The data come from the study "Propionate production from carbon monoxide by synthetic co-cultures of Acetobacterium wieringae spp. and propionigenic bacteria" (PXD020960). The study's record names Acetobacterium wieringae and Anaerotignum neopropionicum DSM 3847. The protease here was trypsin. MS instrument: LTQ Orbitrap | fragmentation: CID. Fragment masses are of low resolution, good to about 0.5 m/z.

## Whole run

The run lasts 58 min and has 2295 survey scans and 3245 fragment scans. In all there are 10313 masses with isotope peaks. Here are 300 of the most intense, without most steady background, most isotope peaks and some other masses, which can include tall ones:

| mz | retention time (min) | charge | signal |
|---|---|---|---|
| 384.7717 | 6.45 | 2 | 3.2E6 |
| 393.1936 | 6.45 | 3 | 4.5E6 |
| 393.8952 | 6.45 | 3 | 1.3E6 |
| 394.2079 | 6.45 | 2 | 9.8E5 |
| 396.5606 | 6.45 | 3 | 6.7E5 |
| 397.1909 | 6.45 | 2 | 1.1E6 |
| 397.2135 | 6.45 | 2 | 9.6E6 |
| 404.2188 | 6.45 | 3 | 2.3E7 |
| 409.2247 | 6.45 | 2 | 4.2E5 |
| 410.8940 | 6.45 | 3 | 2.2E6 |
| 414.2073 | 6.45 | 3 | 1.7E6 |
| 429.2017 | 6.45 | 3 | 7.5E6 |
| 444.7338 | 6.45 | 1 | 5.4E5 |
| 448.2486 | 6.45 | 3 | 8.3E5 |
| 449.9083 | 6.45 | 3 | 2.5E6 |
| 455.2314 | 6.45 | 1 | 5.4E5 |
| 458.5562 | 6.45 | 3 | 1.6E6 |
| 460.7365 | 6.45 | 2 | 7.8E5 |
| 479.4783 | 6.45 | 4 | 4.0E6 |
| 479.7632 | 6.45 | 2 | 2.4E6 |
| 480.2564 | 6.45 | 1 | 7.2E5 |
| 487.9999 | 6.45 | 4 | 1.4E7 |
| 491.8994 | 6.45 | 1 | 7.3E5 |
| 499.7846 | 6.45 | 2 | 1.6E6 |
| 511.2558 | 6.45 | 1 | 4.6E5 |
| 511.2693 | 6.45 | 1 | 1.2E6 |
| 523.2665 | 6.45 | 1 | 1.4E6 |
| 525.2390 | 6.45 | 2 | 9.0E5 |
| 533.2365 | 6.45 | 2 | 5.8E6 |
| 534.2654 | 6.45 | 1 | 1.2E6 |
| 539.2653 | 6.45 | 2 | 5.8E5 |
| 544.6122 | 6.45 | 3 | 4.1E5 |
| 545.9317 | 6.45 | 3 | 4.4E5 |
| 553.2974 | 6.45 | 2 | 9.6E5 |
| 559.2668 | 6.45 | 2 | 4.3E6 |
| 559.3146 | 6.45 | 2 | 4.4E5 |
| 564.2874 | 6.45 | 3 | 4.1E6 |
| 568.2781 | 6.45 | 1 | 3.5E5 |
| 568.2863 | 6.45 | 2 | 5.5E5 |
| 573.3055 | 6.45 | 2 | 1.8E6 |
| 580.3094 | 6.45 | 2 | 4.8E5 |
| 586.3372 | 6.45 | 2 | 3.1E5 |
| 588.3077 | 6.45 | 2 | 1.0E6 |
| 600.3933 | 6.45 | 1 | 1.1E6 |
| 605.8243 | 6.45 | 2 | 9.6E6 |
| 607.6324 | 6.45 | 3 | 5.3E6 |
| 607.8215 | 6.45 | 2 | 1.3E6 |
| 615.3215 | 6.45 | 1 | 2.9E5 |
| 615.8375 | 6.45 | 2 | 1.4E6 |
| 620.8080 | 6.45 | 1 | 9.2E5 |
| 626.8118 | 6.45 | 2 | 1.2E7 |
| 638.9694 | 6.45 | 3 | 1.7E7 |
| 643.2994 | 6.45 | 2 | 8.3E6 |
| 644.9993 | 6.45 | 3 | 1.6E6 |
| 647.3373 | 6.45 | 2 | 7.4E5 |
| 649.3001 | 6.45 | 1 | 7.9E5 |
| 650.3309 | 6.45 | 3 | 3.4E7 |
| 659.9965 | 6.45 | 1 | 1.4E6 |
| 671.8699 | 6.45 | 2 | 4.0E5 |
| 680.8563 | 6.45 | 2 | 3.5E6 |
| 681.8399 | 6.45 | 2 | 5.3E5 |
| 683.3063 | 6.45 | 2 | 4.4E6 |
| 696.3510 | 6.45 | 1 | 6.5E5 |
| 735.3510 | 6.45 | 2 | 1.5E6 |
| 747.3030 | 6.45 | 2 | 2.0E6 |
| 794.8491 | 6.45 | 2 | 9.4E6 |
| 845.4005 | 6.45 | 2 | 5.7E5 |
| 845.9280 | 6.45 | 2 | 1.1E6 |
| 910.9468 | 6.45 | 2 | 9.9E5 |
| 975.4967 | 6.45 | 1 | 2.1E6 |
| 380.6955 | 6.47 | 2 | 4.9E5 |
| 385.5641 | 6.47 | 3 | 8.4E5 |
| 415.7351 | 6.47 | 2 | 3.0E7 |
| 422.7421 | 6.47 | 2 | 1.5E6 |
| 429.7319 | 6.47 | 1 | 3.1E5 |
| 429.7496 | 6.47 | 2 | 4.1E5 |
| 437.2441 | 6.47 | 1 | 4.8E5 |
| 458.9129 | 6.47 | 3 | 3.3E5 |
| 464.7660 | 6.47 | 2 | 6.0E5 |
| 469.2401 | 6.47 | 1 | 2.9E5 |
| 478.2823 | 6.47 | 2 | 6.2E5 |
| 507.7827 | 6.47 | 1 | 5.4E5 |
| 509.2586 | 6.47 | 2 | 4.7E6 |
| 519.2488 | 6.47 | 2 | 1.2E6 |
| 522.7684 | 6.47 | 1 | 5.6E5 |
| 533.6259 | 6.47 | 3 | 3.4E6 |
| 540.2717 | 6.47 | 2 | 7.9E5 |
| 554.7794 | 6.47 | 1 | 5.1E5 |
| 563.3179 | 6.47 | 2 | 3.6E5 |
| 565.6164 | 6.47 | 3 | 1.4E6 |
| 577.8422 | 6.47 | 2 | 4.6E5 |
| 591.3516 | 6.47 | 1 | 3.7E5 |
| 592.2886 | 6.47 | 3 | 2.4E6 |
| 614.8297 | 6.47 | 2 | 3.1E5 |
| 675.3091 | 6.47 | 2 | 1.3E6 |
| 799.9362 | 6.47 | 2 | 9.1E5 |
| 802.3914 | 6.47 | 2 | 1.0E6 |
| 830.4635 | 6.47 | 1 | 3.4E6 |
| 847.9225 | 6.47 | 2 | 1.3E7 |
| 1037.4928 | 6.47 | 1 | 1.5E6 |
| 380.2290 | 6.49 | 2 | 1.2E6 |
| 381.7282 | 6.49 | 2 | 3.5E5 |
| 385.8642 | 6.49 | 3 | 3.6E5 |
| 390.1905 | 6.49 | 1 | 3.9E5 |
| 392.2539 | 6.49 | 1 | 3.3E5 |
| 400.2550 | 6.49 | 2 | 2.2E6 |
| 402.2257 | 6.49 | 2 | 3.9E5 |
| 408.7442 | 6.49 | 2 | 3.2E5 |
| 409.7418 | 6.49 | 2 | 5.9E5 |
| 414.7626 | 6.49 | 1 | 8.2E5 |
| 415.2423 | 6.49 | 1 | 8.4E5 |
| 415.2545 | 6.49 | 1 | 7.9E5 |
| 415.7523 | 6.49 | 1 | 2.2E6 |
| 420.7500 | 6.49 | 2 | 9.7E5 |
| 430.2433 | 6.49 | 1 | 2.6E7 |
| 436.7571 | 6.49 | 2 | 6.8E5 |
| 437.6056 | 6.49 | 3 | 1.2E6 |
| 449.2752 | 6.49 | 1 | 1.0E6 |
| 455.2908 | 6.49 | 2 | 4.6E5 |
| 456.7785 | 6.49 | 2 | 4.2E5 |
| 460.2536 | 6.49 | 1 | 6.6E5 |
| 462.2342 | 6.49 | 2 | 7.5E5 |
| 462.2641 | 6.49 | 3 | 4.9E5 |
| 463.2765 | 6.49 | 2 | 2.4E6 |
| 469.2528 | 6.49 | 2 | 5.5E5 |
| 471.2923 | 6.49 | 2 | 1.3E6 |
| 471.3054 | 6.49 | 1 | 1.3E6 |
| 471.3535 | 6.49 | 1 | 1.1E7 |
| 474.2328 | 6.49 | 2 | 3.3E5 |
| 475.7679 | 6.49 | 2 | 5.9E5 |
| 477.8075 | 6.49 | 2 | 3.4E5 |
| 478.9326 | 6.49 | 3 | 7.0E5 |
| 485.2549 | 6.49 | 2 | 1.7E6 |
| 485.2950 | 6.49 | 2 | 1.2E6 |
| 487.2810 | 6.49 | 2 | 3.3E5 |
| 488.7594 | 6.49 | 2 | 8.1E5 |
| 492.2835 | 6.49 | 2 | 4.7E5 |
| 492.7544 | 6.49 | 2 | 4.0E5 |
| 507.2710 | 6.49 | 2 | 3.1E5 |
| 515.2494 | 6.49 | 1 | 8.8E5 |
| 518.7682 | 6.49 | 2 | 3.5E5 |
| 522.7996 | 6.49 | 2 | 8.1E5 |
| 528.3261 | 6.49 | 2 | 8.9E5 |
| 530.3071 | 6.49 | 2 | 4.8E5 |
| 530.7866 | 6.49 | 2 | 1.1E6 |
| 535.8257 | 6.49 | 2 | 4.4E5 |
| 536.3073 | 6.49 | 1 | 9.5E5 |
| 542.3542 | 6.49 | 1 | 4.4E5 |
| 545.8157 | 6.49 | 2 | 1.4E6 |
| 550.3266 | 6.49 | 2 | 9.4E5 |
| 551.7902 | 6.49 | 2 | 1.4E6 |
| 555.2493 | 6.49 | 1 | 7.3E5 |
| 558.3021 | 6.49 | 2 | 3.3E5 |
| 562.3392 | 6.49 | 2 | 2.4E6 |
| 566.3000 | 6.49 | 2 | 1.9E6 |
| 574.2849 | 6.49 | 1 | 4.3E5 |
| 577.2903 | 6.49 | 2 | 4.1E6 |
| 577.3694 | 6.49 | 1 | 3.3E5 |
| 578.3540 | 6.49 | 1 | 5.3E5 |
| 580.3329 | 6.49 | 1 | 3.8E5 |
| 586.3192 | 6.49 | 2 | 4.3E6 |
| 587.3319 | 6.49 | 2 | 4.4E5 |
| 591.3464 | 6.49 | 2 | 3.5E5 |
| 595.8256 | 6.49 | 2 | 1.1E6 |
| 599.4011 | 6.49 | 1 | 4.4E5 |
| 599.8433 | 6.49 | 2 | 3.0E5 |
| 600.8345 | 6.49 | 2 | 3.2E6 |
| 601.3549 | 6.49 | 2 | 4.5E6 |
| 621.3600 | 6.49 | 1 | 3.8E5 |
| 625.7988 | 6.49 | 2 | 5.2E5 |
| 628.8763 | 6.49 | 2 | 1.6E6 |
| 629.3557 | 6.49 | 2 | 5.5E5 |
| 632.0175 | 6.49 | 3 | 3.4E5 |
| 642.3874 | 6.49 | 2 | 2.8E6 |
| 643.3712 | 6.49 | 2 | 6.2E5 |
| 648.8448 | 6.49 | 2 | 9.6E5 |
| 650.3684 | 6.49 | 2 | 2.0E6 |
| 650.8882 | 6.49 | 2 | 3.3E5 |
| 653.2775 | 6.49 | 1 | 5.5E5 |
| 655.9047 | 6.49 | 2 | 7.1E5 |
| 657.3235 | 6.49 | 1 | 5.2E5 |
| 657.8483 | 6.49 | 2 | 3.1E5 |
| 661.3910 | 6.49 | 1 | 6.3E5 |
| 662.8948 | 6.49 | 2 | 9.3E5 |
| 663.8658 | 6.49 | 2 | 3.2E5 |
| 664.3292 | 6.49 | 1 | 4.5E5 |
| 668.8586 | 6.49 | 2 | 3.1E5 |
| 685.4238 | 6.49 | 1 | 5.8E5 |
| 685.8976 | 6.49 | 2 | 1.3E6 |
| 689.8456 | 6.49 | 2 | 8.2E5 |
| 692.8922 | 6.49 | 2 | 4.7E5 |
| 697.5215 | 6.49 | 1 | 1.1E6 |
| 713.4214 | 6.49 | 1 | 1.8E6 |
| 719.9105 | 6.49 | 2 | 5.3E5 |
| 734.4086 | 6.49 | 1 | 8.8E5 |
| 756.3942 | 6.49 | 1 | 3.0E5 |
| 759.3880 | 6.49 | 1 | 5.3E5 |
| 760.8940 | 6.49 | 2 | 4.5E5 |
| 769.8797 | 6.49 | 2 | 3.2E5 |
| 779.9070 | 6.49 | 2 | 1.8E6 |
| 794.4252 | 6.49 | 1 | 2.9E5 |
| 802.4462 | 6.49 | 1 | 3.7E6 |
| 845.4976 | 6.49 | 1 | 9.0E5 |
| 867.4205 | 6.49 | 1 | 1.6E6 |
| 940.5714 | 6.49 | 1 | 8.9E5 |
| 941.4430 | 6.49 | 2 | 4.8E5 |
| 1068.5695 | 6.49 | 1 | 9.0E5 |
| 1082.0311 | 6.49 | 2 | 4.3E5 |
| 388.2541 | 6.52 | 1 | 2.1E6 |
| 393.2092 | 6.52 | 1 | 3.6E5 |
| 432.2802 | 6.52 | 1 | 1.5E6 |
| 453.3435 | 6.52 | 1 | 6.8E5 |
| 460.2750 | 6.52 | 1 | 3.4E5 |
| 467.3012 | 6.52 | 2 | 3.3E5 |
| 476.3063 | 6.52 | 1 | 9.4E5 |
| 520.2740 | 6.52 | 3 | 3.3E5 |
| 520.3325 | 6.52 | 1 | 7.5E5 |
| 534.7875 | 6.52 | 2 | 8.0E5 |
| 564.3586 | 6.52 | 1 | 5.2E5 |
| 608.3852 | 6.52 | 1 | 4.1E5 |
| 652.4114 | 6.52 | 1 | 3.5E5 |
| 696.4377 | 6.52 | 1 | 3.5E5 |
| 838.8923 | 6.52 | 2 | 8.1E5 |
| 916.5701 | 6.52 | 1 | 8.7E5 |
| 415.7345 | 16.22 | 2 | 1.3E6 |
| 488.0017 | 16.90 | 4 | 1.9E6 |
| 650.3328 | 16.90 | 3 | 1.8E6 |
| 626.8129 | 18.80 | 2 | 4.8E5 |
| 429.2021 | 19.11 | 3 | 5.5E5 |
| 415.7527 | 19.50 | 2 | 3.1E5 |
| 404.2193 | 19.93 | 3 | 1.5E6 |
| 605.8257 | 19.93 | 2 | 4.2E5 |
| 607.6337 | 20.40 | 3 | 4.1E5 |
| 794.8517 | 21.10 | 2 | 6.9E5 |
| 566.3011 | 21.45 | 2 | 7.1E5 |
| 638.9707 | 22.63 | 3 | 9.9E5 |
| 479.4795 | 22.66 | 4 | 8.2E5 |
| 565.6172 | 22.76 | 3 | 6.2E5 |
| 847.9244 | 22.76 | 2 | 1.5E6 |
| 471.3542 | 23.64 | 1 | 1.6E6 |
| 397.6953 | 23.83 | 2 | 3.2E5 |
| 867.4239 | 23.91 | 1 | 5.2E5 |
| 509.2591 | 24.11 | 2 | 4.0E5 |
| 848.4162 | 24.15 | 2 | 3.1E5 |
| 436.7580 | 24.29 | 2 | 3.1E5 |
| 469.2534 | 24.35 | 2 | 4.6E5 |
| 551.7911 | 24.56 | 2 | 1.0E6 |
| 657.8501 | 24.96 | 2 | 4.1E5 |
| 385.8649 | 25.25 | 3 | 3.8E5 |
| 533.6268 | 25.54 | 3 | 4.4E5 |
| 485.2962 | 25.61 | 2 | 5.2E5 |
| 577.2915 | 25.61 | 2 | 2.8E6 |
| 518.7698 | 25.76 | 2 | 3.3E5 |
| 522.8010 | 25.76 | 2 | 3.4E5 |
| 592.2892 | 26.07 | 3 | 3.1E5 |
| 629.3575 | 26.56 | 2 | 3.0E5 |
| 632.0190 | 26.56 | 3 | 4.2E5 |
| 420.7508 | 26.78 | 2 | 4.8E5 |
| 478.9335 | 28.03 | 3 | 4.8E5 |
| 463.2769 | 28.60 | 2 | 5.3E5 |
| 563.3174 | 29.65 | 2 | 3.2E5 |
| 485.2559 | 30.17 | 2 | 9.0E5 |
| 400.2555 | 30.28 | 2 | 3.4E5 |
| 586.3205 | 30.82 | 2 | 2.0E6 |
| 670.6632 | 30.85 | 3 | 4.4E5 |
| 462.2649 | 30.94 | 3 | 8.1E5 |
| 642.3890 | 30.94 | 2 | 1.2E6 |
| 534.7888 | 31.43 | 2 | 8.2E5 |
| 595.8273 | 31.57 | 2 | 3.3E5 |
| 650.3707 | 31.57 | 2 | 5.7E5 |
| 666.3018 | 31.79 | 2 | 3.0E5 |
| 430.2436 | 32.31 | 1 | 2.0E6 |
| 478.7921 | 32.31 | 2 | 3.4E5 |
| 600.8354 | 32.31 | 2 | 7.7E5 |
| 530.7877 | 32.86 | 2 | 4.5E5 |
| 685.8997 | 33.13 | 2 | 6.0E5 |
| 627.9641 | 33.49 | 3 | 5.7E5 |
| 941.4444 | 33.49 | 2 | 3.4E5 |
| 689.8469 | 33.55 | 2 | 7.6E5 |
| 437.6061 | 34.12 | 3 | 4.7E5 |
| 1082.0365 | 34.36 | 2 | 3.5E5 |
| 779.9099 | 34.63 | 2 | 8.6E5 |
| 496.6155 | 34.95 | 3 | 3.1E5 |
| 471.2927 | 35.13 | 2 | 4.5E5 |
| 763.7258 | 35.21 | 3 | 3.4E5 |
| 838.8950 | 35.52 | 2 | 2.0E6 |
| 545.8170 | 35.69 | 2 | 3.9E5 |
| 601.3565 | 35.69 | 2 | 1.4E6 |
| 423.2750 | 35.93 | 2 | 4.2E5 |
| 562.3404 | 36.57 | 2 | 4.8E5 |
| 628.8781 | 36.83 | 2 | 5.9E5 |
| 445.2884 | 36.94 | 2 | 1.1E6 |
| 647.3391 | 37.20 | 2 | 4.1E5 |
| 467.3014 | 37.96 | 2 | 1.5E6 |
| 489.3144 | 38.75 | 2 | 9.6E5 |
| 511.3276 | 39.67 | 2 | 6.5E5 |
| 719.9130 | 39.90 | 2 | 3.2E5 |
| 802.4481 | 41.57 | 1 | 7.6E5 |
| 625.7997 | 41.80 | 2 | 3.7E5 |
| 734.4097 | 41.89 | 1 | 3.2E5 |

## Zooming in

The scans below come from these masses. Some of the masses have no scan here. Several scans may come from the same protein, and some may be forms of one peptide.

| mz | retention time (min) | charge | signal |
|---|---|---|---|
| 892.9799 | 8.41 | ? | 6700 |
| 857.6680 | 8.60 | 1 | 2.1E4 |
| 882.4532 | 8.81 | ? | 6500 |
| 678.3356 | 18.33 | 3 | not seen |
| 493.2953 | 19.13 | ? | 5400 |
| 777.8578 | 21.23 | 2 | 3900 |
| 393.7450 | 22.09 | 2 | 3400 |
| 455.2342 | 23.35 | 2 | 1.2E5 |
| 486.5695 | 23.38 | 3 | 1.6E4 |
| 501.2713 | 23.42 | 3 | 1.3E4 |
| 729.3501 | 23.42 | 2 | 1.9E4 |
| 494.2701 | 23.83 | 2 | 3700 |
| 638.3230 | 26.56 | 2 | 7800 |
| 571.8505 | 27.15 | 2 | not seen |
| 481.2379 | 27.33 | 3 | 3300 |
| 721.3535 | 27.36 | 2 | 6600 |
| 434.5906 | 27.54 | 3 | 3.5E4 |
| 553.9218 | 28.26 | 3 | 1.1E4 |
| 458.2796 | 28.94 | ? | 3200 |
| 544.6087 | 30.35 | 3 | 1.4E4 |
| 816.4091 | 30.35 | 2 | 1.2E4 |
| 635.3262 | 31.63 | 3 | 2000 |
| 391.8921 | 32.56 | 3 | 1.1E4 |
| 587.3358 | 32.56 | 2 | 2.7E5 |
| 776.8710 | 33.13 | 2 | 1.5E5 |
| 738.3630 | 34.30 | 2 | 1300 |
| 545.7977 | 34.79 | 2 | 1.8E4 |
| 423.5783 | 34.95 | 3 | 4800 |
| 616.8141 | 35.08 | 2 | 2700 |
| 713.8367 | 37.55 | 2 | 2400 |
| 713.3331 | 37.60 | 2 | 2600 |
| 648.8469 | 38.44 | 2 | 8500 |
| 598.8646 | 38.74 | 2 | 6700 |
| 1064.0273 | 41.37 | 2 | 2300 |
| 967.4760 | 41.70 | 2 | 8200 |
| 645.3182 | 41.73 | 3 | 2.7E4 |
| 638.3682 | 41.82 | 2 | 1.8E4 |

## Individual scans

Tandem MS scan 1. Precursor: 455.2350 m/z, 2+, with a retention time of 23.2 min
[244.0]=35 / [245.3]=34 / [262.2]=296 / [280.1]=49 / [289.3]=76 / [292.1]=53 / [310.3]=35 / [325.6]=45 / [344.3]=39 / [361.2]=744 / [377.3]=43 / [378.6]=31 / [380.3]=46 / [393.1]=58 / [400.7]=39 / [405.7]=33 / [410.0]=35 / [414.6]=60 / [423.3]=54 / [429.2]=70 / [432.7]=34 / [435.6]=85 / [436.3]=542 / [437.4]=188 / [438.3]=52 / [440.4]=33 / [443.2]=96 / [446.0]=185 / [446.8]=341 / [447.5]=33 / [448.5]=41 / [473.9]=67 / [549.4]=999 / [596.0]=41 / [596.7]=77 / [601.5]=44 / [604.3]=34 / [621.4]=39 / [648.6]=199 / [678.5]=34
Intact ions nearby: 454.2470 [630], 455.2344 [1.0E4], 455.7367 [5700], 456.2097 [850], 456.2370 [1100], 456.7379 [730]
Interpreted peaks:
y2: 289.3
y3: 436.3
y4: 549.4
y5: 648.6
b2: 262.2
b3: 361.2
b5: 621.4
b3-NH3: 344.3
b5-NH3: 604.3
precursor-H2O^2: 446.0
y3 M+1: 437.4
Candidate peptides:
- M[Oxidation]NVIFNR - 98%
Protein: Albonoursin synthase (albA_1, A0A1F2PIL0, Acetobacterium wieringae)

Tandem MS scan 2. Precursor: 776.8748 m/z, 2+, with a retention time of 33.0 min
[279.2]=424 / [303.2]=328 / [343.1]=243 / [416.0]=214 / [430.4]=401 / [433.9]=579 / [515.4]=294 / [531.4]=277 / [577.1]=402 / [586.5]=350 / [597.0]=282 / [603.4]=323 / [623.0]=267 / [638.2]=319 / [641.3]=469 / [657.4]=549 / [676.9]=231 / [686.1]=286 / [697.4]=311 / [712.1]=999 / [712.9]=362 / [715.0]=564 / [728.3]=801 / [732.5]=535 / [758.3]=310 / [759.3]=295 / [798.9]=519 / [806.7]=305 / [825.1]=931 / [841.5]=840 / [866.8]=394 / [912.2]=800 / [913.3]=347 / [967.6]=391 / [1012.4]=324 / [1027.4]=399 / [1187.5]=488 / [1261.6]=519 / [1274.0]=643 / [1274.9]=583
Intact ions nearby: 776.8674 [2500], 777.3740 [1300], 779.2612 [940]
Interpreted peaks:
y2: 279.2
y5: 641.3
y6: 712.1
y7: 825.1
y9: 967.6
b5: 586.5
b6: 657.4
b7: 728.3
b8: 841.5
b10: 1027.4
b11: 1187.5
Candidate peptides:
- NKETLAALADC[Carbamidomethyl]SPY - 99%
Protein: Albonoursin synthase (albA_1, A0A1F2PIL0, Acetobacterium wieringae)

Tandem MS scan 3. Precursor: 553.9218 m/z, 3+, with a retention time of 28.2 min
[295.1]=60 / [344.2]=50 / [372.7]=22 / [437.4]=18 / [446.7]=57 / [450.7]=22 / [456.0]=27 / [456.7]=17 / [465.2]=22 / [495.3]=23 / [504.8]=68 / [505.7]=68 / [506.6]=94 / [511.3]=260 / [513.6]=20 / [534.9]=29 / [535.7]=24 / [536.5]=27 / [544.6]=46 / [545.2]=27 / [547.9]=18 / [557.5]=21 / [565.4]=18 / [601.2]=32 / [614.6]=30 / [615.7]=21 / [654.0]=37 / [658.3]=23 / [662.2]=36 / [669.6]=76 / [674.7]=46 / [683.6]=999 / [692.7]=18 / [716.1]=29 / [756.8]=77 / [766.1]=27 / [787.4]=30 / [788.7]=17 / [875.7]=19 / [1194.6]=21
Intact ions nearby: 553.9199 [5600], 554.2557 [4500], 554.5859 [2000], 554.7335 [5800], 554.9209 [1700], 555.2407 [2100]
Interpreted peaks:
y2: 295.1
y5^2: 344.2
b4: 511.3
b5: 658.3
b6: 787.4
b11^2: 683.6
b12^2: 756.8
Candidate peptides:
- [Gln->pyro-Glu]-QQDRFEADRVHFE - 95%
Protein: Albonoursin synthase (albA_1, A0A1F2PIL0, Acetobacterium wieringae)

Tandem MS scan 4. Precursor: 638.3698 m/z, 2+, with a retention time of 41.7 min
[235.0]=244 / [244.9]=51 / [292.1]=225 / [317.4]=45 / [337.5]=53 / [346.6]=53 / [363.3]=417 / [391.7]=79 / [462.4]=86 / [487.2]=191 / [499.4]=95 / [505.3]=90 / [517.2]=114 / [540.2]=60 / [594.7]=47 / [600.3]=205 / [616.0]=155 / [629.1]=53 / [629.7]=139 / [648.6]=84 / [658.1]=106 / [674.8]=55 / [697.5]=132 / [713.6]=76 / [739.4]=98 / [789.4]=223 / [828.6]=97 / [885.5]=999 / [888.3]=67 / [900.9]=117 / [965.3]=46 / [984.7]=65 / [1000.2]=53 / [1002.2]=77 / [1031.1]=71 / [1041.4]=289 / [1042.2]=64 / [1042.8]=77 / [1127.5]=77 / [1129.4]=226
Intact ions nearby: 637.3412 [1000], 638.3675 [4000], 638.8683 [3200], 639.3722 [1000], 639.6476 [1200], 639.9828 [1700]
Interpreted peaks:
y3: 317.4
y5: 487.2
y6: 600.3
y7: 713.6
y8: 828.6
y9: 885.5
y10: 984.7
y11: 1041.4
b2: 235.0
b3: 292.1
b8: 789.4
b9: 888.3
b12: 1129.4
b7-H2O: 658.1
a4: 363.3
Candidate peptides:
- YAGVGDIIVAAVK - 99%
Protein: Large ribosomal subunit protein uL14 (rplN, A0A136WCS3, Anaerotignum neopropionicum)

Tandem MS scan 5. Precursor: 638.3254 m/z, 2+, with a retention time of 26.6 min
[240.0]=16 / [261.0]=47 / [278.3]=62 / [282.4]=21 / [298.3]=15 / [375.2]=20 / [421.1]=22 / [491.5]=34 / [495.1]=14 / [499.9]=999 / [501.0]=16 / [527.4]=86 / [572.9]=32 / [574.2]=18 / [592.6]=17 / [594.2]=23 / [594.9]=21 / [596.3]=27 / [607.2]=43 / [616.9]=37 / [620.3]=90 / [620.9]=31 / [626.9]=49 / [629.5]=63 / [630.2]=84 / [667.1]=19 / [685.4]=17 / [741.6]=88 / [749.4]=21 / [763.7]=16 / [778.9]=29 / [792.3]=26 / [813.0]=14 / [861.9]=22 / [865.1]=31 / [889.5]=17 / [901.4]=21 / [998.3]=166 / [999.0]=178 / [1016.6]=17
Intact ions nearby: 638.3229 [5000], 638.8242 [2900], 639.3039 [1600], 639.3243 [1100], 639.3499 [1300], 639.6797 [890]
Interpreted peaks:
y5: 527.4
y7: 741.6
y9: 999.0
y9^2: 499.9
b2: 278.3
b6: 749.4
b2-NH3: 261.0
precursor-H2O^2: 629.5
Candidate peptides:
- YNPC[Carbamidomethyl]VDPALVK - 75%
- anything else - 25%
Protein: Small ribosomal subunit protein bS16 (rpsP, A0A1F2PM22, Acetobacterium wieringae), if the peptide is right

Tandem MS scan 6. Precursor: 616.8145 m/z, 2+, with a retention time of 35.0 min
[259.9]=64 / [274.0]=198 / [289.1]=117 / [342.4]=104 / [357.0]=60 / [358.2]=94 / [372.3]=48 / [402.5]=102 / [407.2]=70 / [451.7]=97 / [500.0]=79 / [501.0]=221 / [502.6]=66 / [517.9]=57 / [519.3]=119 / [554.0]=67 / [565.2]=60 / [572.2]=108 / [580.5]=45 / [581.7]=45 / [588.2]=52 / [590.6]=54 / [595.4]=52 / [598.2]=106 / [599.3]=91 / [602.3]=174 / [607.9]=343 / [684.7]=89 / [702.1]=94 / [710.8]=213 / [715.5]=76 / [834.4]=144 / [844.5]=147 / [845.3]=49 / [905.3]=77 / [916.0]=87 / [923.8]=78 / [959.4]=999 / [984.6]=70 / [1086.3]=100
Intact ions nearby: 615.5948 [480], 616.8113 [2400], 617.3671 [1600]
Interpreted peaks:
y3: 289.1
y4: 402.5
y6: 602.3
y7: 715.5
y7^2: 358.2
y8: 844.5
y9: 959.4
b2: 274.0
b6: 702.1
b10: 1086.3
b4-H2O: 500.0
precursor-H2O^2: 607.9
Candidate peptides:
- C[Carbamidomethyl]LDELAEIAAK - 99%
Protein: Flavodoxin family protein (FXB42_04840, A0A5D0WSG0, Acetobacterium wieringae)

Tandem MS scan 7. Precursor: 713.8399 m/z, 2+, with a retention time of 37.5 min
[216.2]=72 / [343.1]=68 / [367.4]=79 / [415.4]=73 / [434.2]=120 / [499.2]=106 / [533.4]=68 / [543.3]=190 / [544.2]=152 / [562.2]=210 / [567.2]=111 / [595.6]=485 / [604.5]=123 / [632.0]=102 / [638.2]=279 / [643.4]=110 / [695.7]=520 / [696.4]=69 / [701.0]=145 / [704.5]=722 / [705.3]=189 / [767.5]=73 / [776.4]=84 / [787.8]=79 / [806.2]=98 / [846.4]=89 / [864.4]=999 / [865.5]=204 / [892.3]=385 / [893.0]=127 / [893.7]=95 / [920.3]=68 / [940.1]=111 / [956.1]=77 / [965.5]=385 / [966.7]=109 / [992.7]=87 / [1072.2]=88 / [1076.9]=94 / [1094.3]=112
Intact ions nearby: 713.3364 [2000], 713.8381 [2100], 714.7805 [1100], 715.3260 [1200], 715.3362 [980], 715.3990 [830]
Interpreted peaks:
y6: 767.5
y7: 864.4
y8: 965.5
y9: 1094.3
y10^2: 604.5
b5: 562.2
b7: 806.2
y7-H2O: 846.4
precursor-H2O^2: 704.5
y7 M+1: 865.5
Candidate peptides:
- AFLETPFSNDER picked at isotope +1 - 99%
Protein: Putative sugar phosphate isomerase YwlF (ywlF, A0A136WBB3, Anaerotignum neopropionicum)

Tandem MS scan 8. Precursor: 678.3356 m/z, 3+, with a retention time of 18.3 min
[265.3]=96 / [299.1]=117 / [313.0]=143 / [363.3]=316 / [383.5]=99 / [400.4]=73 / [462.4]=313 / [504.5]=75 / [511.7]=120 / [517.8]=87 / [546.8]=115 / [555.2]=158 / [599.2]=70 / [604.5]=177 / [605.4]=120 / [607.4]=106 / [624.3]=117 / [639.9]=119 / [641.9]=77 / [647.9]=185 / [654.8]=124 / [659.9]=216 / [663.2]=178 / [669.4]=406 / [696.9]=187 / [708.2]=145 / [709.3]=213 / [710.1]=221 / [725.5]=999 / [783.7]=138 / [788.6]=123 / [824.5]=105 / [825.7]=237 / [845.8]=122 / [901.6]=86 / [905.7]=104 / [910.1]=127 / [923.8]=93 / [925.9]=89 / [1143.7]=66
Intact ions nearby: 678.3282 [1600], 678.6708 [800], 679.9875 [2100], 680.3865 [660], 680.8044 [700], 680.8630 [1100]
Interpreted peaks:
y5: 624.3
y6: 725.5
y6^2: 363.3
y8^2: 462.4
y9^2: 511.7
y16^2: 845.8
y17^2: 910.1
b6: 599.2
b11^2: 555.2
b13^2: 654.8
b7-H2O: 709.3
y5-NH3 or y17^3: 607.4
y6-NH3 or y13-H2O^2: 708.2
b8 or y7: 824.5
Candidate peptides:
- NVEAGQKPDAVVVTC[Carbamidomethyl]SDSR picked at isotope +1 - 98%
Protein: Carbonic anhydrase (mtcA2, A0A1F2PID2, Acetobacterium wieringae)

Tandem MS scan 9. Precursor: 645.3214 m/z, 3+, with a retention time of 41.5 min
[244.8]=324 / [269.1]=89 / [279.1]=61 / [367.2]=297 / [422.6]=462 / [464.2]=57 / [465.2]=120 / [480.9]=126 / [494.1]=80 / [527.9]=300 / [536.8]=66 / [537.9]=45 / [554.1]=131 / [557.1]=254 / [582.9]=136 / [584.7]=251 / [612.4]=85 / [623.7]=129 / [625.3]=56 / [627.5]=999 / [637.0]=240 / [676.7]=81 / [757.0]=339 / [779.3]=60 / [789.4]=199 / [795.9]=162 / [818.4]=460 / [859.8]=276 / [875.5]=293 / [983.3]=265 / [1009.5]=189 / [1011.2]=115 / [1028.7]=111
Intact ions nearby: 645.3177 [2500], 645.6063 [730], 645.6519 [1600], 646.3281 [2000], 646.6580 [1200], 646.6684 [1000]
Interpreted peaks:
y5^2: 269.1
y7: 779.3
y10^2: 554.1
y12^2: 676.7
y16^2: 875.5
b14^2: 757.0
b10-H2O: 1009.5
Candidate peptides:
- ALSPTIDEISQELDAGM[Oxidation]K - 90%
Protein: Thioredoxin (trxA, A0A5D0WT58, Acetobacterium wieringae)

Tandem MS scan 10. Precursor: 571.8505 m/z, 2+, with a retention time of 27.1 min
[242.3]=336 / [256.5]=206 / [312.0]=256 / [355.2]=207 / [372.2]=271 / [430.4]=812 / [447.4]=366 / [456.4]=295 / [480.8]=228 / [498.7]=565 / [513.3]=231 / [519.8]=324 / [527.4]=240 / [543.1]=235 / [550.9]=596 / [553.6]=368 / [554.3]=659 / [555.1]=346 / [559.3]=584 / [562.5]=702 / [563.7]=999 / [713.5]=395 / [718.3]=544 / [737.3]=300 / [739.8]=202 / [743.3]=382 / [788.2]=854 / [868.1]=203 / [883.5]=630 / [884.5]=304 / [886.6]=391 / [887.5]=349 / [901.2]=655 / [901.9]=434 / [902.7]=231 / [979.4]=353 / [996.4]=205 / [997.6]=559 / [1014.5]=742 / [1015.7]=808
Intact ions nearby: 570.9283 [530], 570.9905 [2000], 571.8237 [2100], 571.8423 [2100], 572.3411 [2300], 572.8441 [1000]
Interpreted peaks:
y4: 430.4
y5: 559.3
y8: 886.6
y9: 1014.5
b3: 372.2
b6: 713.5
b8: 883.5
b9: 996.4
b3-NH3: 355.2
precursor-NH3^2: 563.7
b8 M+1: 884.5
Candidate peptides:
- KQDVIEAVIK - 90%
Protein: Carbonic anhydrase (mtcA2, A0A1F2PID2, Acetobacterium wieringae)

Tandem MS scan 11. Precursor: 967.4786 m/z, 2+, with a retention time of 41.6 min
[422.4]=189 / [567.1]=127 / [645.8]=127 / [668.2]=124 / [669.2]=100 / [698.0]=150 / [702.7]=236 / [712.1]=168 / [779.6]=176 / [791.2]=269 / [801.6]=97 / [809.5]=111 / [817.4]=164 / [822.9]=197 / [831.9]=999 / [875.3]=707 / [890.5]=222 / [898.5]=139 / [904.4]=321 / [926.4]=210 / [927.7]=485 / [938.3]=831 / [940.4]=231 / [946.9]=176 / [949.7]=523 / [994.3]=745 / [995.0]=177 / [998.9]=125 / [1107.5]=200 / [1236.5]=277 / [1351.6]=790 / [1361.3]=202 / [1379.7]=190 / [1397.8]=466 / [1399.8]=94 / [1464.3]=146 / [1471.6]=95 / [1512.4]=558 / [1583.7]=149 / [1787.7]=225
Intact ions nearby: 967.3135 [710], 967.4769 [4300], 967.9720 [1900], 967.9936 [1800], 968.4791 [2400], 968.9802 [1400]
Interpreted peaks:
y4: 422.4
y9: 994.3
y10: 1107.5
y11: 1236.5
y12: 1351.6
y15^2: 831.9
y16^2: 875.3
b7: 698.0
b9: 940.4
b13: 1397.8
b15: 1583.7
b17: 1787.7
y15-H2O^2: 822.9
b8-H2O: 809.5
b13-H2O: 1379.7
Candidate peptides:
- ALSPTIDEISQELDAGM[Oxidation]K - 99%
Protein: Thioredoxin (trxA, A0A5D0WT58, Acetobacterium wieringae)

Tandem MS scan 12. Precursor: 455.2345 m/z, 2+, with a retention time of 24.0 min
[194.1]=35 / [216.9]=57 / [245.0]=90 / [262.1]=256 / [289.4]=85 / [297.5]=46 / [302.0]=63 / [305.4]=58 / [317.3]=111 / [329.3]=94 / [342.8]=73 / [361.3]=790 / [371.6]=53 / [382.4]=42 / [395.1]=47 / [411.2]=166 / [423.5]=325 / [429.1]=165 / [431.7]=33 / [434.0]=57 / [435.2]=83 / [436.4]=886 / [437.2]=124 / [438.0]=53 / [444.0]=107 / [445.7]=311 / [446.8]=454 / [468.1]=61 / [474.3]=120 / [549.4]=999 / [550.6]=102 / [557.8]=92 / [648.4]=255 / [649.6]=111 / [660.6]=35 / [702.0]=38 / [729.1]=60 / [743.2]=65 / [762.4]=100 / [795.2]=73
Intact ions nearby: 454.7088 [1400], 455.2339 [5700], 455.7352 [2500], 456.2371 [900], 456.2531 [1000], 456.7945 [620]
The same precursor as scan 1. Recurring here: that scan's b2, b3, y2, y3, y4 and y5.
Interpreted peaks:
y2: 289.4
y3: 436.4
y4: 549.4
y5: 648.4
y6: 762.4
b2: 262.1
b3: 361.3
b4: 474.3
b2-NH3: 245.0
y3 M+1: 437.2
y4 M+1: 550.6
Candidate peptides:
- M[Oxidation]NVIFNR - 99%
Protein: Albonoursin synthase (albA_1, A0A1F2PIL0, Acetobacterium wieringae)

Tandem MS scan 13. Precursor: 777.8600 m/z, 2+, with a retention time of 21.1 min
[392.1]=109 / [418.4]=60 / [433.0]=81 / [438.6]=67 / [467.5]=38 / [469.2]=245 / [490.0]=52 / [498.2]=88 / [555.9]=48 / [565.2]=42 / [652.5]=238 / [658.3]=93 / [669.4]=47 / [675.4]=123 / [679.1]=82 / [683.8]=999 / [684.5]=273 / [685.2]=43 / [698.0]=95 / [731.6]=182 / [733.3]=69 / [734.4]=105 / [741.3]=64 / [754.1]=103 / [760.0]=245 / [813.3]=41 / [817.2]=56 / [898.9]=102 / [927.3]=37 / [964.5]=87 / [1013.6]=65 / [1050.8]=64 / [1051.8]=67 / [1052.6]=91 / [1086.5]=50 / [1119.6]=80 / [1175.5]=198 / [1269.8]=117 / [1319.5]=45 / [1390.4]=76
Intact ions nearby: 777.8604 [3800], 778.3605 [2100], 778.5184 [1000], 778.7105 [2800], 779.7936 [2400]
Interpreted peaks:
y4: 418.4
y9: 964.5
y10: 1051.8
y12: 1269.8
y13^2: 683.8
y14^2: 734.4
b11-H2O: 1119.6
b13-H2O: 1319.5
Candidate peptides:
- STPFASQM[Oxidation]AAEEAAK - 95%
Protein: Small ribosomal subunit protein uS11 (rpsK, A0A1F2PKE5, Acetobacterium wieringae)

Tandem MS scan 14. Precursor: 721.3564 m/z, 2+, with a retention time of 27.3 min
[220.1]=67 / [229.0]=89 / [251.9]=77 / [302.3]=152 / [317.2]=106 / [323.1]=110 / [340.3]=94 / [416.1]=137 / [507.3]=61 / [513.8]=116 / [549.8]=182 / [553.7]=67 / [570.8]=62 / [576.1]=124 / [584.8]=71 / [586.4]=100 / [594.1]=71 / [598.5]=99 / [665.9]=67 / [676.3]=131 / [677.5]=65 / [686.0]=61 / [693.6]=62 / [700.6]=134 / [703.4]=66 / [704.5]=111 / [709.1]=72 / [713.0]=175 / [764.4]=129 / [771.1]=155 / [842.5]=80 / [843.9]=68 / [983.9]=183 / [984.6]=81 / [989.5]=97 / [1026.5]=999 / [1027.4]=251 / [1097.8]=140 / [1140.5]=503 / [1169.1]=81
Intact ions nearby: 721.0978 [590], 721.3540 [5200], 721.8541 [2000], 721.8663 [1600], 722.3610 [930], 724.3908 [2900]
Interpreted peaks:
y2: 302.3
y4: 586.4
y5: 700.6
y7: 842.5
y9: 1026.5
y10: 1097.8
y10^2: 549.8
y11^2: 584.8
y13^2: 686.0
b5: 416.1
b11: 984.6
b12: 1140.5
a4: 317.2
y9 M+1: 1027.4
Candidate peptides:
- AAMAAPSAANQRPW - 99%
Protein: Albonoursin synthase (albA_1, A0A1F2PIL0, Acetobacterium wieringae)

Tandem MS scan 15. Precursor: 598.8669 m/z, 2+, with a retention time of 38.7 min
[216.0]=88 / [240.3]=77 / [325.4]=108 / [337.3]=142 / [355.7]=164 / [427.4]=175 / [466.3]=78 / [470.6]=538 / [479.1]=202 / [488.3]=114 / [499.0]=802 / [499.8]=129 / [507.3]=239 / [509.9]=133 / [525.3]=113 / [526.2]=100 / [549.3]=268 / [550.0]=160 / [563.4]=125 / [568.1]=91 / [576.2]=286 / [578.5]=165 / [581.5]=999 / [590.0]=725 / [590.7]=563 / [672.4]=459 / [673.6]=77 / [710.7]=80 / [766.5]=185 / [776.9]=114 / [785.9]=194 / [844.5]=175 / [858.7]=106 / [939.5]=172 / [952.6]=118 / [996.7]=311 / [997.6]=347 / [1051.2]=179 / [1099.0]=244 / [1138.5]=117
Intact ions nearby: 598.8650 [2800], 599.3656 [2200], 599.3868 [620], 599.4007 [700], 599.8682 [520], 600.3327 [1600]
Interpreted peaks:
y4: 488.3
y6: 672.4
y9: 939.5
y9^2: 470.6
y10: 996.7
y10^2: 499.0
b6: 525.3
b3-H2O: 240.3
b4-H2O: 337.3
b6-H2O: 507.3
b7-H2O: 578.5
precursor-H2O^2: 590.0
Candidate peptides:
- VTGPGLALEIVK - 95%
Protein: Putative sugar phosphate isomerase YwlF (ywlF, A0A136WBB3, Anaerotignum neopropionicum)

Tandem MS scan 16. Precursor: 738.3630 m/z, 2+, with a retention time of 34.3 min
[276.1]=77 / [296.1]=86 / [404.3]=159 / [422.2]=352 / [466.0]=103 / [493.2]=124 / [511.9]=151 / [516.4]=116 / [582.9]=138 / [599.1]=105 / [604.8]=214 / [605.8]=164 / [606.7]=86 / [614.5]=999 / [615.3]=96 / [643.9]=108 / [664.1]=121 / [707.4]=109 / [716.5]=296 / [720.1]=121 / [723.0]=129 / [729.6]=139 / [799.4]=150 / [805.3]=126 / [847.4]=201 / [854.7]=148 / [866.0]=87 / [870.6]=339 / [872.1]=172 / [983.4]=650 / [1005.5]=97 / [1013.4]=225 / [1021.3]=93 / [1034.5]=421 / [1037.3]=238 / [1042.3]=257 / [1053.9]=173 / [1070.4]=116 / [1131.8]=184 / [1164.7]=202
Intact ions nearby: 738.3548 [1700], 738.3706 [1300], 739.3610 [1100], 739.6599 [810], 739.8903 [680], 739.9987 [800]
Interpreted peaks:
y3: 422.2
y4: 493.2
y7: 805.3
y9: 1034.5
b7: 799.4
b9: 983.4
y2-H2O: 276.1
precursor-H2O^2: 729.6
Candidate peptides:
- INVDDNQALAQQF - 99%
Protein: Thioredoxin (trxA, A0A5D0WT58, Acetobacterium wieringae)

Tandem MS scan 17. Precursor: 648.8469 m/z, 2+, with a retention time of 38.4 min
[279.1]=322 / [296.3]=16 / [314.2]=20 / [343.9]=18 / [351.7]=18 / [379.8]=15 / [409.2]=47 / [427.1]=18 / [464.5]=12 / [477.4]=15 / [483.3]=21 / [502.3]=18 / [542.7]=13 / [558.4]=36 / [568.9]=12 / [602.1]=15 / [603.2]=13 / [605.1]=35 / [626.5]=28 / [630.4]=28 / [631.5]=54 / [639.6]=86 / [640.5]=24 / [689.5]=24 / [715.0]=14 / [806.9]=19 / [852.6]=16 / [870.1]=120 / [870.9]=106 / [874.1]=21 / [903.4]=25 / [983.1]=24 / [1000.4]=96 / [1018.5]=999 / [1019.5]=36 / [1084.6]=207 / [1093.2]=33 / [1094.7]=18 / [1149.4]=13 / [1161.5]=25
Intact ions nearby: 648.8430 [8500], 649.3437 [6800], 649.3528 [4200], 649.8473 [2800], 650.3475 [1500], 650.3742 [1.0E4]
Interpreted peaks:
y2: 279.1
y7: 870.1
y9: 1084.6
b3: 314.2
b9: 1018.5
b10^2: 558.4
y8-H2O^2: 483.3
b4-H2O: 409.2
b9-H2O: 1000.4
b9 M+1: 1019.5
Candidate peptides:
- VLTIPDHLEPY - 99%
Protein: Albonoursin synthase (albA_1, A0A1F2PIL0, Acetobacterium wieringae)

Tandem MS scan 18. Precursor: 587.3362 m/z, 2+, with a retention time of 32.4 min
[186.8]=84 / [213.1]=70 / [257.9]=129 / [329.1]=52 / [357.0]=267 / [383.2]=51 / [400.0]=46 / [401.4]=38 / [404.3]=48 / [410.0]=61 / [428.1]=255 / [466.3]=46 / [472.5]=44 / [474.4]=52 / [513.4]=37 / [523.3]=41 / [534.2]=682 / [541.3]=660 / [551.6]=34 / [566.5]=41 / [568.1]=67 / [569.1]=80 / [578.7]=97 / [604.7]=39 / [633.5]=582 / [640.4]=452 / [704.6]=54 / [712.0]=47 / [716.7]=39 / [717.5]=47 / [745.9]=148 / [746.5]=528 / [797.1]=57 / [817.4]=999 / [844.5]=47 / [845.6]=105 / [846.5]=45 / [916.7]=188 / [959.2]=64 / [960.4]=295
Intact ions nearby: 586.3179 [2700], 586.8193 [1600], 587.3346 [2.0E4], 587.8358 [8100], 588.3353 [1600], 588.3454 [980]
Interpreted peaks:
y4: 534.2
y5: 633.5
y6: 746.5
y7: 817.4
y8: 916.7
b2: 186.8
b3: 257.9
b4: 357.0
b5: 428.1
b6: 541.3
b7: 640.4
b6-H2O: 523.3
a4: 329.1
Candidate peptides:
- DAAVAIVPVYR - 99%
Protein: Albonoursin synthase (albA_1, A0A1F2PIL0, Acetobacterium wieringae)

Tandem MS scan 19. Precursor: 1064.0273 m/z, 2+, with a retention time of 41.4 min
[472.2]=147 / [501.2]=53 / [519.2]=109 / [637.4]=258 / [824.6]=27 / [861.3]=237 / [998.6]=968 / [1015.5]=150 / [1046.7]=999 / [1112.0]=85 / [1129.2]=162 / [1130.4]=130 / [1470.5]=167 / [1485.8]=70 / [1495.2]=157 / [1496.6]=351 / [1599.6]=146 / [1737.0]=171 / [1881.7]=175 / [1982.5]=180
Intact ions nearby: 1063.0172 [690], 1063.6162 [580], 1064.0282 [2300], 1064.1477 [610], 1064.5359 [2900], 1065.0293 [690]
Interpreted peaks:
y9: 998.6
b4: 519.2
b8: 1015.5
b12: 1485.8
b16: 1881.7
b4-H2O: 501.2
a7: 824.6
Candidate peptides:
- FIEEIGYYNPC[Carbamidomethyl]VDPALVK - 90%
Protein: Small ribosomal subunit protein bS16 (rpsP, A0A1F2PM22, Acetobacterium wieringae)

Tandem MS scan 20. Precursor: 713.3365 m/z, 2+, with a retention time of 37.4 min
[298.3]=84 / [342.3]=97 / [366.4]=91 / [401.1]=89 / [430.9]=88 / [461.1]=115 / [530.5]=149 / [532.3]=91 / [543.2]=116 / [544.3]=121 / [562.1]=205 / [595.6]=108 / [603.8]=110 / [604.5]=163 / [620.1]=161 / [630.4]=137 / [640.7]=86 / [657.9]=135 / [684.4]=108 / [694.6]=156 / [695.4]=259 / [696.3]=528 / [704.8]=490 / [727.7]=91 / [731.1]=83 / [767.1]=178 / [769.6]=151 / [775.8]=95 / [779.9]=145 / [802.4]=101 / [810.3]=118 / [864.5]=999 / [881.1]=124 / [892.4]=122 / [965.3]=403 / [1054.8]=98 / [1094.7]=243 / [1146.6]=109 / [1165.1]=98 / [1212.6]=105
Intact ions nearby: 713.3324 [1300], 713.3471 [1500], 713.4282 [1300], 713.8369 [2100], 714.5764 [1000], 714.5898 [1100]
Interpreted peaks:
y5: 620.1
y6: 767.1
y7: 864.5
y8: 965.3
b4: 461.1
b5: 562.1
y3-H2O: 401.1
b5-H2O: 544.3
Candidate peptides:
- AFLETPFSNDER - 98%
Protein: Putative sugar phosphate isomerase YwlF (ywlF, A0A136WBB3, Anaerotignum neopropionicum)

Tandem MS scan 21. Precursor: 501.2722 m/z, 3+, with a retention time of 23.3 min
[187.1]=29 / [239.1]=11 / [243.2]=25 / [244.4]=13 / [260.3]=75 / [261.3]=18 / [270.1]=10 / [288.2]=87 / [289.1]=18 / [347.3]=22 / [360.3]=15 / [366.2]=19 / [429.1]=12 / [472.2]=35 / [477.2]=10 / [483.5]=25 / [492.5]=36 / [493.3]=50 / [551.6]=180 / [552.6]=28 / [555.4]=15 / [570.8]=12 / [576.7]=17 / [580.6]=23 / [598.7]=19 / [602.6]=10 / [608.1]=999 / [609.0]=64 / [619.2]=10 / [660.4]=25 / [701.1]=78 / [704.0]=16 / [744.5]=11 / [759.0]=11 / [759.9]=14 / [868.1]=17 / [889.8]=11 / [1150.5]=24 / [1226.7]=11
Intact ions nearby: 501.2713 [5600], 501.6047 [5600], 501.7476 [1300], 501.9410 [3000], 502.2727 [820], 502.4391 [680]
Interpreted peaks:
y3: 347.3
y6: 660.4
y11^2: 551.6
y12^2: 608.1
y13^2: 701.1
b2: 288.2
b4: 472.2
a2: 260.3
Candidate peptides:
- TWLANGAKPTDTVK - 90%
Protein: Small ribosomal subunit protein bS16 (rpsP, A0A1F2PM22, Acetobacterium wieringae)

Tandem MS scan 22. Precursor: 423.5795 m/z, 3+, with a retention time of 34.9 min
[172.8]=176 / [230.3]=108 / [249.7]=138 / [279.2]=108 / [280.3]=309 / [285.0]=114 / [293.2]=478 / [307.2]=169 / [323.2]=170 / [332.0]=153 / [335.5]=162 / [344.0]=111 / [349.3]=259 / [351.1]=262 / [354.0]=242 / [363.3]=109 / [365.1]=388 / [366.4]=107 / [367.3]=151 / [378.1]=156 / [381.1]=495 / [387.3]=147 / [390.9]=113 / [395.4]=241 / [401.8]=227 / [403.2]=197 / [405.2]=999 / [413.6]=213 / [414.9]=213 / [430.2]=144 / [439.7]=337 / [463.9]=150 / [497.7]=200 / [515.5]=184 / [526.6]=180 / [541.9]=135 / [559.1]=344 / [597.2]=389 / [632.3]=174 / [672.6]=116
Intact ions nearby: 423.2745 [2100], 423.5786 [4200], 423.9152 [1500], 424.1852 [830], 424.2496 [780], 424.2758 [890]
Interpreted peaks: no assignments
Candidate peptides: no confident match

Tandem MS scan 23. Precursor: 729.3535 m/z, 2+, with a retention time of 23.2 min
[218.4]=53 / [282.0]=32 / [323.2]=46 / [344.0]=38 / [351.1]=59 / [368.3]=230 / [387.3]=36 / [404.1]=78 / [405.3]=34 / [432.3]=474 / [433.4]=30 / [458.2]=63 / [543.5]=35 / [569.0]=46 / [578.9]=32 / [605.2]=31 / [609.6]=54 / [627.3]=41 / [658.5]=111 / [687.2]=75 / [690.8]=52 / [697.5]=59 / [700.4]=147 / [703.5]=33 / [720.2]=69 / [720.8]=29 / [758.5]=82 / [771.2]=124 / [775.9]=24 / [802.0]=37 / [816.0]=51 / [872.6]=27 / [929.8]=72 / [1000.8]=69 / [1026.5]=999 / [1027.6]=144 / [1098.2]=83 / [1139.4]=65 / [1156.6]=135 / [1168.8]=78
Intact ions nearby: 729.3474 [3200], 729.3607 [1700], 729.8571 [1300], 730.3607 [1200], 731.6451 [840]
Against scan 14, the neutral mass is about 15.99 Da heavier. The peaks in common include that scan's y5 and y9. Shifted by that mass: that scan's b5 to 432.3, b12 to 1156.6.
Interpreted peaks:
y3: 458.2
y5: 700.4
y6: 771.2
y9: 1026.5
y11: 1168.8
y12^2: 658.5
b5: 432.3
b8: 687.2
b9: 758.5
b10: 872.6
b12: 1156.6
b12-NH3: 1139.4
b5 M+1: 433.4
y9 M+1: 1027.6
Candidate peptides:
- AAM[Oxidation]AAPSAANQRPW - 99%
Protein: Albonoursin synthase (albA_1, A0A1F2PIL0, Acetobacterium wieringae)

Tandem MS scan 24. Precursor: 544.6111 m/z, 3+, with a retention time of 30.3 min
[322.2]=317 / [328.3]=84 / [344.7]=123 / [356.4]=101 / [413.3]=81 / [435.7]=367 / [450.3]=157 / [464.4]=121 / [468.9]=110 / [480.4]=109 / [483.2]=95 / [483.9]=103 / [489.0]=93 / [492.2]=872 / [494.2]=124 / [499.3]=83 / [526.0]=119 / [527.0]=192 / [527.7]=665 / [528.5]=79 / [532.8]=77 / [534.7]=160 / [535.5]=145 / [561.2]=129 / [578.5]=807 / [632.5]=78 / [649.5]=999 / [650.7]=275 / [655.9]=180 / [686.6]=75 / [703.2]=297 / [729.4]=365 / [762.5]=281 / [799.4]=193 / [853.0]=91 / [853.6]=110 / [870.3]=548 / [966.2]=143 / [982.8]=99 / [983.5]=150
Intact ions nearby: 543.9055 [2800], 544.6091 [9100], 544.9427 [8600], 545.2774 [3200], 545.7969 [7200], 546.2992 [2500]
Relative to scan 16, the neutral mass is about 156.10 Da heavier. Shared peaks include scan 16's b7 and b9. Moved by the same mass: that scan's y3 to 578.5 (y4 here), y4 to 649.5 (y5 here).
Interpreted peaks:
y2: 322.2
y3: 450.3
y4: 578.5
y5: 649.5
y6: 762.5
y12^2: 703.2
b7: 799.4
b8^2: 435.7
b9: 983.5
b9^2: 492.2
b10^2: 527.7
b12^2: 655.9
b13^2: 729.4
y5-NH3: 632.5
y5 M+1: 650.7
Candidate peptides:
- INVDDNQALAQQFR - 99%
Protein: Thioredoxin (trxA, A0A5D0WT58, Acetobacterium wieringae)

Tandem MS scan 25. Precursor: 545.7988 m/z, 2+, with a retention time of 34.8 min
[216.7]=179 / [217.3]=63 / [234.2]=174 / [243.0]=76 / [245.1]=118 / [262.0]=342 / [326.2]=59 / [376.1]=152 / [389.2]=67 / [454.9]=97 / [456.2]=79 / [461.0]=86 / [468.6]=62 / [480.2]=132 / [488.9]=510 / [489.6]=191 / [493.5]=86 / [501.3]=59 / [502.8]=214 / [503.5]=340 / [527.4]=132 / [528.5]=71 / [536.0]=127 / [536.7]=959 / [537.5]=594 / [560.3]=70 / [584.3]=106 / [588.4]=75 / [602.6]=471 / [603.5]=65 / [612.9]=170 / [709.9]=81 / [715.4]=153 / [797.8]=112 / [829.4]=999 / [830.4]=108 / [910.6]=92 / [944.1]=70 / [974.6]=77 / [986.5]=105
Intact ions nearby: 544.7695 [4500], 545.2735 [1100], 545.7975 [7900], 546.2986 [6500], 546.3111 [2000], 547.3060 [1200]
Interpreted peaks:
y3: 389.2
y4: 503.5
y5: 602.6
y6: 715.4
y7: 829.4
y8^2: 488.9
b2: 262.0
b3: 376.1
b5: 588.4
y4-H2O^2: 243.0
y5-H2O: 584.3
b2-NH3: 245.1
a2: 234.2
a5: 560.3
precursor-H2O^2: 536.7
y5 M+1: 603.5
y7 M+1: 830.4
Candidate peptides:
- NFNIVNLEK - 99%
Protein: Aldoketomutase (gloA, A0A136WD06, Anaerotignum neopropionicum)

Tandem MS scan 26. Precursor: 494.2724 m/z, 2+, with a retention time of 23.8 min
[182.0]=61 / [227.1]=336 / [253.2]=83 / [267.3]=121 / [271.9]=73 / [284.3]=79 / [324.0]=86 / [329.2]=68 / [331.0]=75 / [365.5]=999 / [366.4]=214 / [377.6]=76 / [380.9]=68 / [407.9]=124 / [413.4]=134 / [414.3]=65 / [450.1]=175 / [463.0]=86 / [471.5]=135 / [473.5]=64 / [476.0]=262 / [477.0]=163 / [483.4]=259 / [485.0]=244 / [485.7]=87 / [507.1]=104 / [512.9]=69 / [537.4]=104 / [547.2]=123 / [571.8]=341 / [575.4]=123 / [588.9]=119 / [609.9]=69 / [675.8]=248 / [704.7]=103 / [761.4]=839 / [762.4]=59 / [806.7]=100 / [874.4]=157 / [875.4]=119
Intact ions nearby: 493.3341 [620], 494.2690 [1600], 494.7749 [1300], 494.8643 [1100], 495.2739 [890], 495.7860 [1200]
Interpreted peaks:
y5: 575.4
y7: 761.4
y8: 874.4
b2: 227.1
b3: 284.3
b4: 413.4
y7 M+1: 762.4
Candidate peptides:
- ILGEGELEK - 70%
- anything else - 30%
Protein: Large ribosomal subunit protein uL15 (rplO, A0A136WCU7, Anaerotignum neopropionicum), if the peptide is right

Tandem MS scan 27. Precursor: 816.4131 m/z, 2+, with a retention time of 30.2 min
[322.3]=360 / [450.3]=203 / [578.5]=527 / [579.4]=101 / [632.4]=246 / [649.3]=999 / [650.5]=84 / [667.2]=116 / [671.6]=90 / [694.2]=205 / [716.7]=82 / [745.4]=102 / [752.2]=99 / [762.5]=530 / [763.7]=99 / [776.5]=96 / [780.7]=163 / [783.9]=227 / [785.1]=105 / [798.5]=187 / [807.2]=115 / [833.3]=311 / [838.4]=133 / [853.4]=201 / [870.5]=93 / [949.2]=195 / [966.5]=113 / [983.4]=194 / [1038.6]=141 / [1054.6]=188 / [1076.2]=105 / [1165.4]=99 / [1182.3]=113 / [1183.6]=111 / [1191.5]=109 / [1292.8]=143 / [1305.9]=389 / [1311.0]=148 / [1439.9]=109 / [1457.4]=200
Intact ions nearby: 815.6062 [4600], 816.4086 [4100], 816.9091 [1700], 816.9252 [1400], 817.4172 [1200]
The same neutral mass as scan 24, at another charge and at about the same time. Recurring here: scan 24's b9, y2, y3, y4, y5 and y6.
Interpreted peaks:
y2: 322.3
y3: 450.3
y4: 578.5
y5: 649.3
y6: 762.5
y7: 833.3
y11: 1305.9
b6: 671.6
b8: 870.5
b9: 983.4
b10: 1054.6
y5-NH3: 632.4
y6-NH3: 745.4
y12-H2O^2: 694.2
b8-NH3: 853.4
b9-NH3: 966.5
b12-H2O: 1292.8
b13-H2O: 1439.9
y4 M+1: 579.4
y5 M+1: 650.5
y6 M+1: 763.7
Candidate peptides:
- INVDDNQALAQQFR - 99%
Protein: Thioredoxin (trxA, A0A5D0WT58, Acetobacterium wieringae)

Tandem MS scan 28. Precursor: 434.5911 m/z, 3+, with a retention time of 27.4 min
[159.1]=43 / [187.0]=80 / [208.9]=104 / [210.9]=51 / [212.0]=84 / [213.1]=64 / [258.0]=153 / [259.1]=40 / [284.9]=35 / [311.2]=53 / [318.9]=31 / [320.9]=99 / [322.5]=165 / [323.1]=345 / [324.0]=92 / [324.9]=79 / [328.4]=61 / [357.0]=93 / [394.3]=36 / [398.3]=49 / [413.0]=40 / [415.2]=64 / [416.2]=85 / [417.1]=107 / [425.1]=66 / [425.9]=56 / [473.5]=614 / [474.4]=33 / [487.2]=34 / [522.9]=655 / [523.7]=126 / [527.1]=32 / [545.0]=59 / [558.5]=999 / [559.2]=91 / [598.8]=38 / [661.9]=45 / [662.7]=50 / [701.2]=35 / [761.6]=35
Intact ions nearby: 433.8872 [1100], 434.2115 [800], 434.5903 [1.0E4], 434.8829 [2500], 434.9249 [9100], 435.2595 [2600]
Relative to scan 18, this peptide measures about 128.09 Da heavier. Recurring here: that scan's b2, b3 and b4. Shifted by that mass: that scan's y5 to 761.6 (y6 here).
Interpreted peaks:
y6: 761.6
y8^2: 473.5
y9^2: 522.9
y10^2: 558.5
b2: 187.0
b3: 258.0
b4: 357.0
b7^2: 320.9
a2: 159.1
Candidate peptides:
- DAAVAIVPVYRK - 80%
- anything else - 20%
Protein: Albonoursin synthase (albA_1, A0A1F2PIL0, Acetobacterium wieringae), if the peptide is right

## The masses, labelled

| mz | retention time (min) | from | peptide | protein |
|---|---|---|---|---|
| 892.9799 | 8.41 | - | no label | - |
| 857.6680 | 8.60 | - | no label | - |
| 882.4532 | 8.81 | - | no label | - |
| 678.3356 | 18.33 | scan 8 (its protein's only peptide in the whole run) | NVEAGQKPDAVVVTC[Carbamidomethyl]SDSR picked at isotope +1 | mtcA2 (rests on one peptide) |
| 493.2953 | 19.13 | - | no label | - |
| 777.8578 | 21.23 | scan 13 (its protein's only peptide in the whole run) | STPFASQM[Oxidation]AAEEAAK | rpsK (rests on one peptide) |
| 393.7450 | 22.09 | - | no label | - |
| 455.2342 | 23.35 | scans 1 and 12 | M[Oxidation]NVIFNR | Albonoursin synthase (A0A1F2PIL0) |
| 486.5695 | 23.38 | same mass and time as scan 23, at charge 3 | AAM[Oxidation]AAPSAANQRPW | Albonoursin synthase (A0A1F2PIL0) |
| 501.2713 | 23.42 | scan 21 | TWLANGAKPTDTVK | rpsP |
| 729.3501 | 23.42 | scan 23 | AAM[Oxidation]AAPSAANQRPW | Albonoursin synthase (A0A1F2PIL0) |
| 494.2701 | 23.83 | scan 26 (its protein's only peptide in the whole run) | ILGEGELEK (uncertain) | rplO, if the peptide is right (rests on one peptide) |
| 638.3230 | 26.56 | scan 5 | YNPC[Carbamidomethyl]VDPALVK (uncertain) | rpsP, if the peptide is right |
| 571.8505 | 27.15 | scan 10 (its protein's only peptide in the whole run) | KQDVIEAVIK | mtcA2 (rests on one peptide) |
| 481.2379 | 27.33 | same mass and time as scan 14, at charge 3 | AAMAAPSAANQRPW | Albonoursin synthase (A0A1F2PIL0) |
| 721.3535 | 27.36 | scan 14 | AAMAAPSAANQRPW | Albonoursin synthase (A0A1F2PIL0) |
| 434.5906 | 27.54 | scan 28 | DAAVAIVPVYRK (uncertain) | Albonoursin synthase (A0A1F2PIL0), if the peptide is right |
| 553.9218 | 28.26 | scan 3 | [Gln->pyro-Glu]-QQDRFEADRVHFE | Albonoursin synthase (A0A1F2PIL0) |
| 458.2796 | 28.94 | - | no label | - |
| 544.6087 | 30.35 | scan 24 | INVDDNQALAQQFR | trxA |
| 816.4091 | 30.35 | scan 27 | INVDDNQALAQQFR | trxA |
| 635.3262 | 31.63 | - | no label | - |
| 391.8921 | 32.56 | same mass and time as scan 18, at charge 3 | DAAVAIVPVYR | Albonoursin synthase (A0A1F2PIL0) |
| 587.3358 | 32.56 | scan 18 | DAAVAIVPVYR | Albonoursin synthase (A0A1F2PIL0) |
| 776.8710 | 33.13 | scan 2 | NKETLAALADC[Carbamidomethyl]SPY | Albonoursin synthase (A0A1F2PIL0) |
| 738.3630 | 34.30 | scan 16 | INVDDNQALAQQF | trxA |
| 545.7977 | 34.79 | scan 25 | NFNIVNLEK | gloA |
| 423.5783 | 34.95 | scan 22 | no label | - |
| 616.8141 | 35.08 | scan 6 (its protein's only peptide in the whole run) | C[Carbamidomethyl]LDELAEIAAK | Flavodoxin family protein (A0A5D0WSG0) (rests on one peptide) |
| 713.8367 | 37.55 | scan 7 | AFLETPFSNDER picked at isotope +1 | ywlF |
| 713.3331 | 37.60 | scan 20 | AFLETPFSNDER | ywlF |
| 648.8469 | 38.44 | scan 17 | VLTIPDHLEPY | Albonoursin synthase (A0A1F2PIL0) |
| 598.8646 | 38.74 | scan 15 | VTGPGLALEIVK | ywlF |
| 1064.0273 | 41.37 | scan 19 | FIEEIGYYNPC[Carbamidomethyl]VDPALVK | rpsP |
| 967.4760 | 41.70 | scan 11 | ALSPTIDEISQELDAGM[Oxidation]K | trxA |
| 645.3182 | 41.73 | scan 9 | ALSPTIDEISQELDAGM[Oxidation]K | trxA |
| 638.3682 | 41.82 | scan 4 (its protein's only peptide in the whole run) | YAGVGDIIVAAVK | rplN (rests on one peptide) |

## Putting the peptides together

- Scans 1, 2, 3, 12, 14, 17, 18 and 23: 6 peptides of Albonoursin synthase (albA_1, A0A1F2PIL0, Acetobacterium wieringae). These scans cover residues 1-7, 29-42, 49-62, 68-78, 127-137 and 151-163 of its 163 residues. Scan 28 may belong here too.
- Scans 7, 15 and 20: 2 peptides of Putative sugar phosphate isomerase YwlF (ywlF, A0A136WBB3, Anaerotignum neopropionicum). These scans cover residues 109-132 of its 142 residues.
- Scans 8 and 10: 2 peptides of Carbonic anhydrase (mtcA2, A0A1F2PID2, Acetobacterium wieringae). These scans cover residues 5-14 and 41-59 of its 191 residues.
- Scans 9, 11, 16, 24 and 27: 3 peptides of Thioredoxin (trxA, A0A5D0WT58, Acetobacterium wieringae). These scans cover residues 39-56 and 60-73 of its 108 residues.
- Scans 19 and 21: 2 peptides of Small ribosomal subunit protein bS16 (rpsP, A0A1F2PM22, Acetobacterium wieringae). These scans cover residues 33-50 and 58-71 of its 81 residues. Scan 5 may belong here too.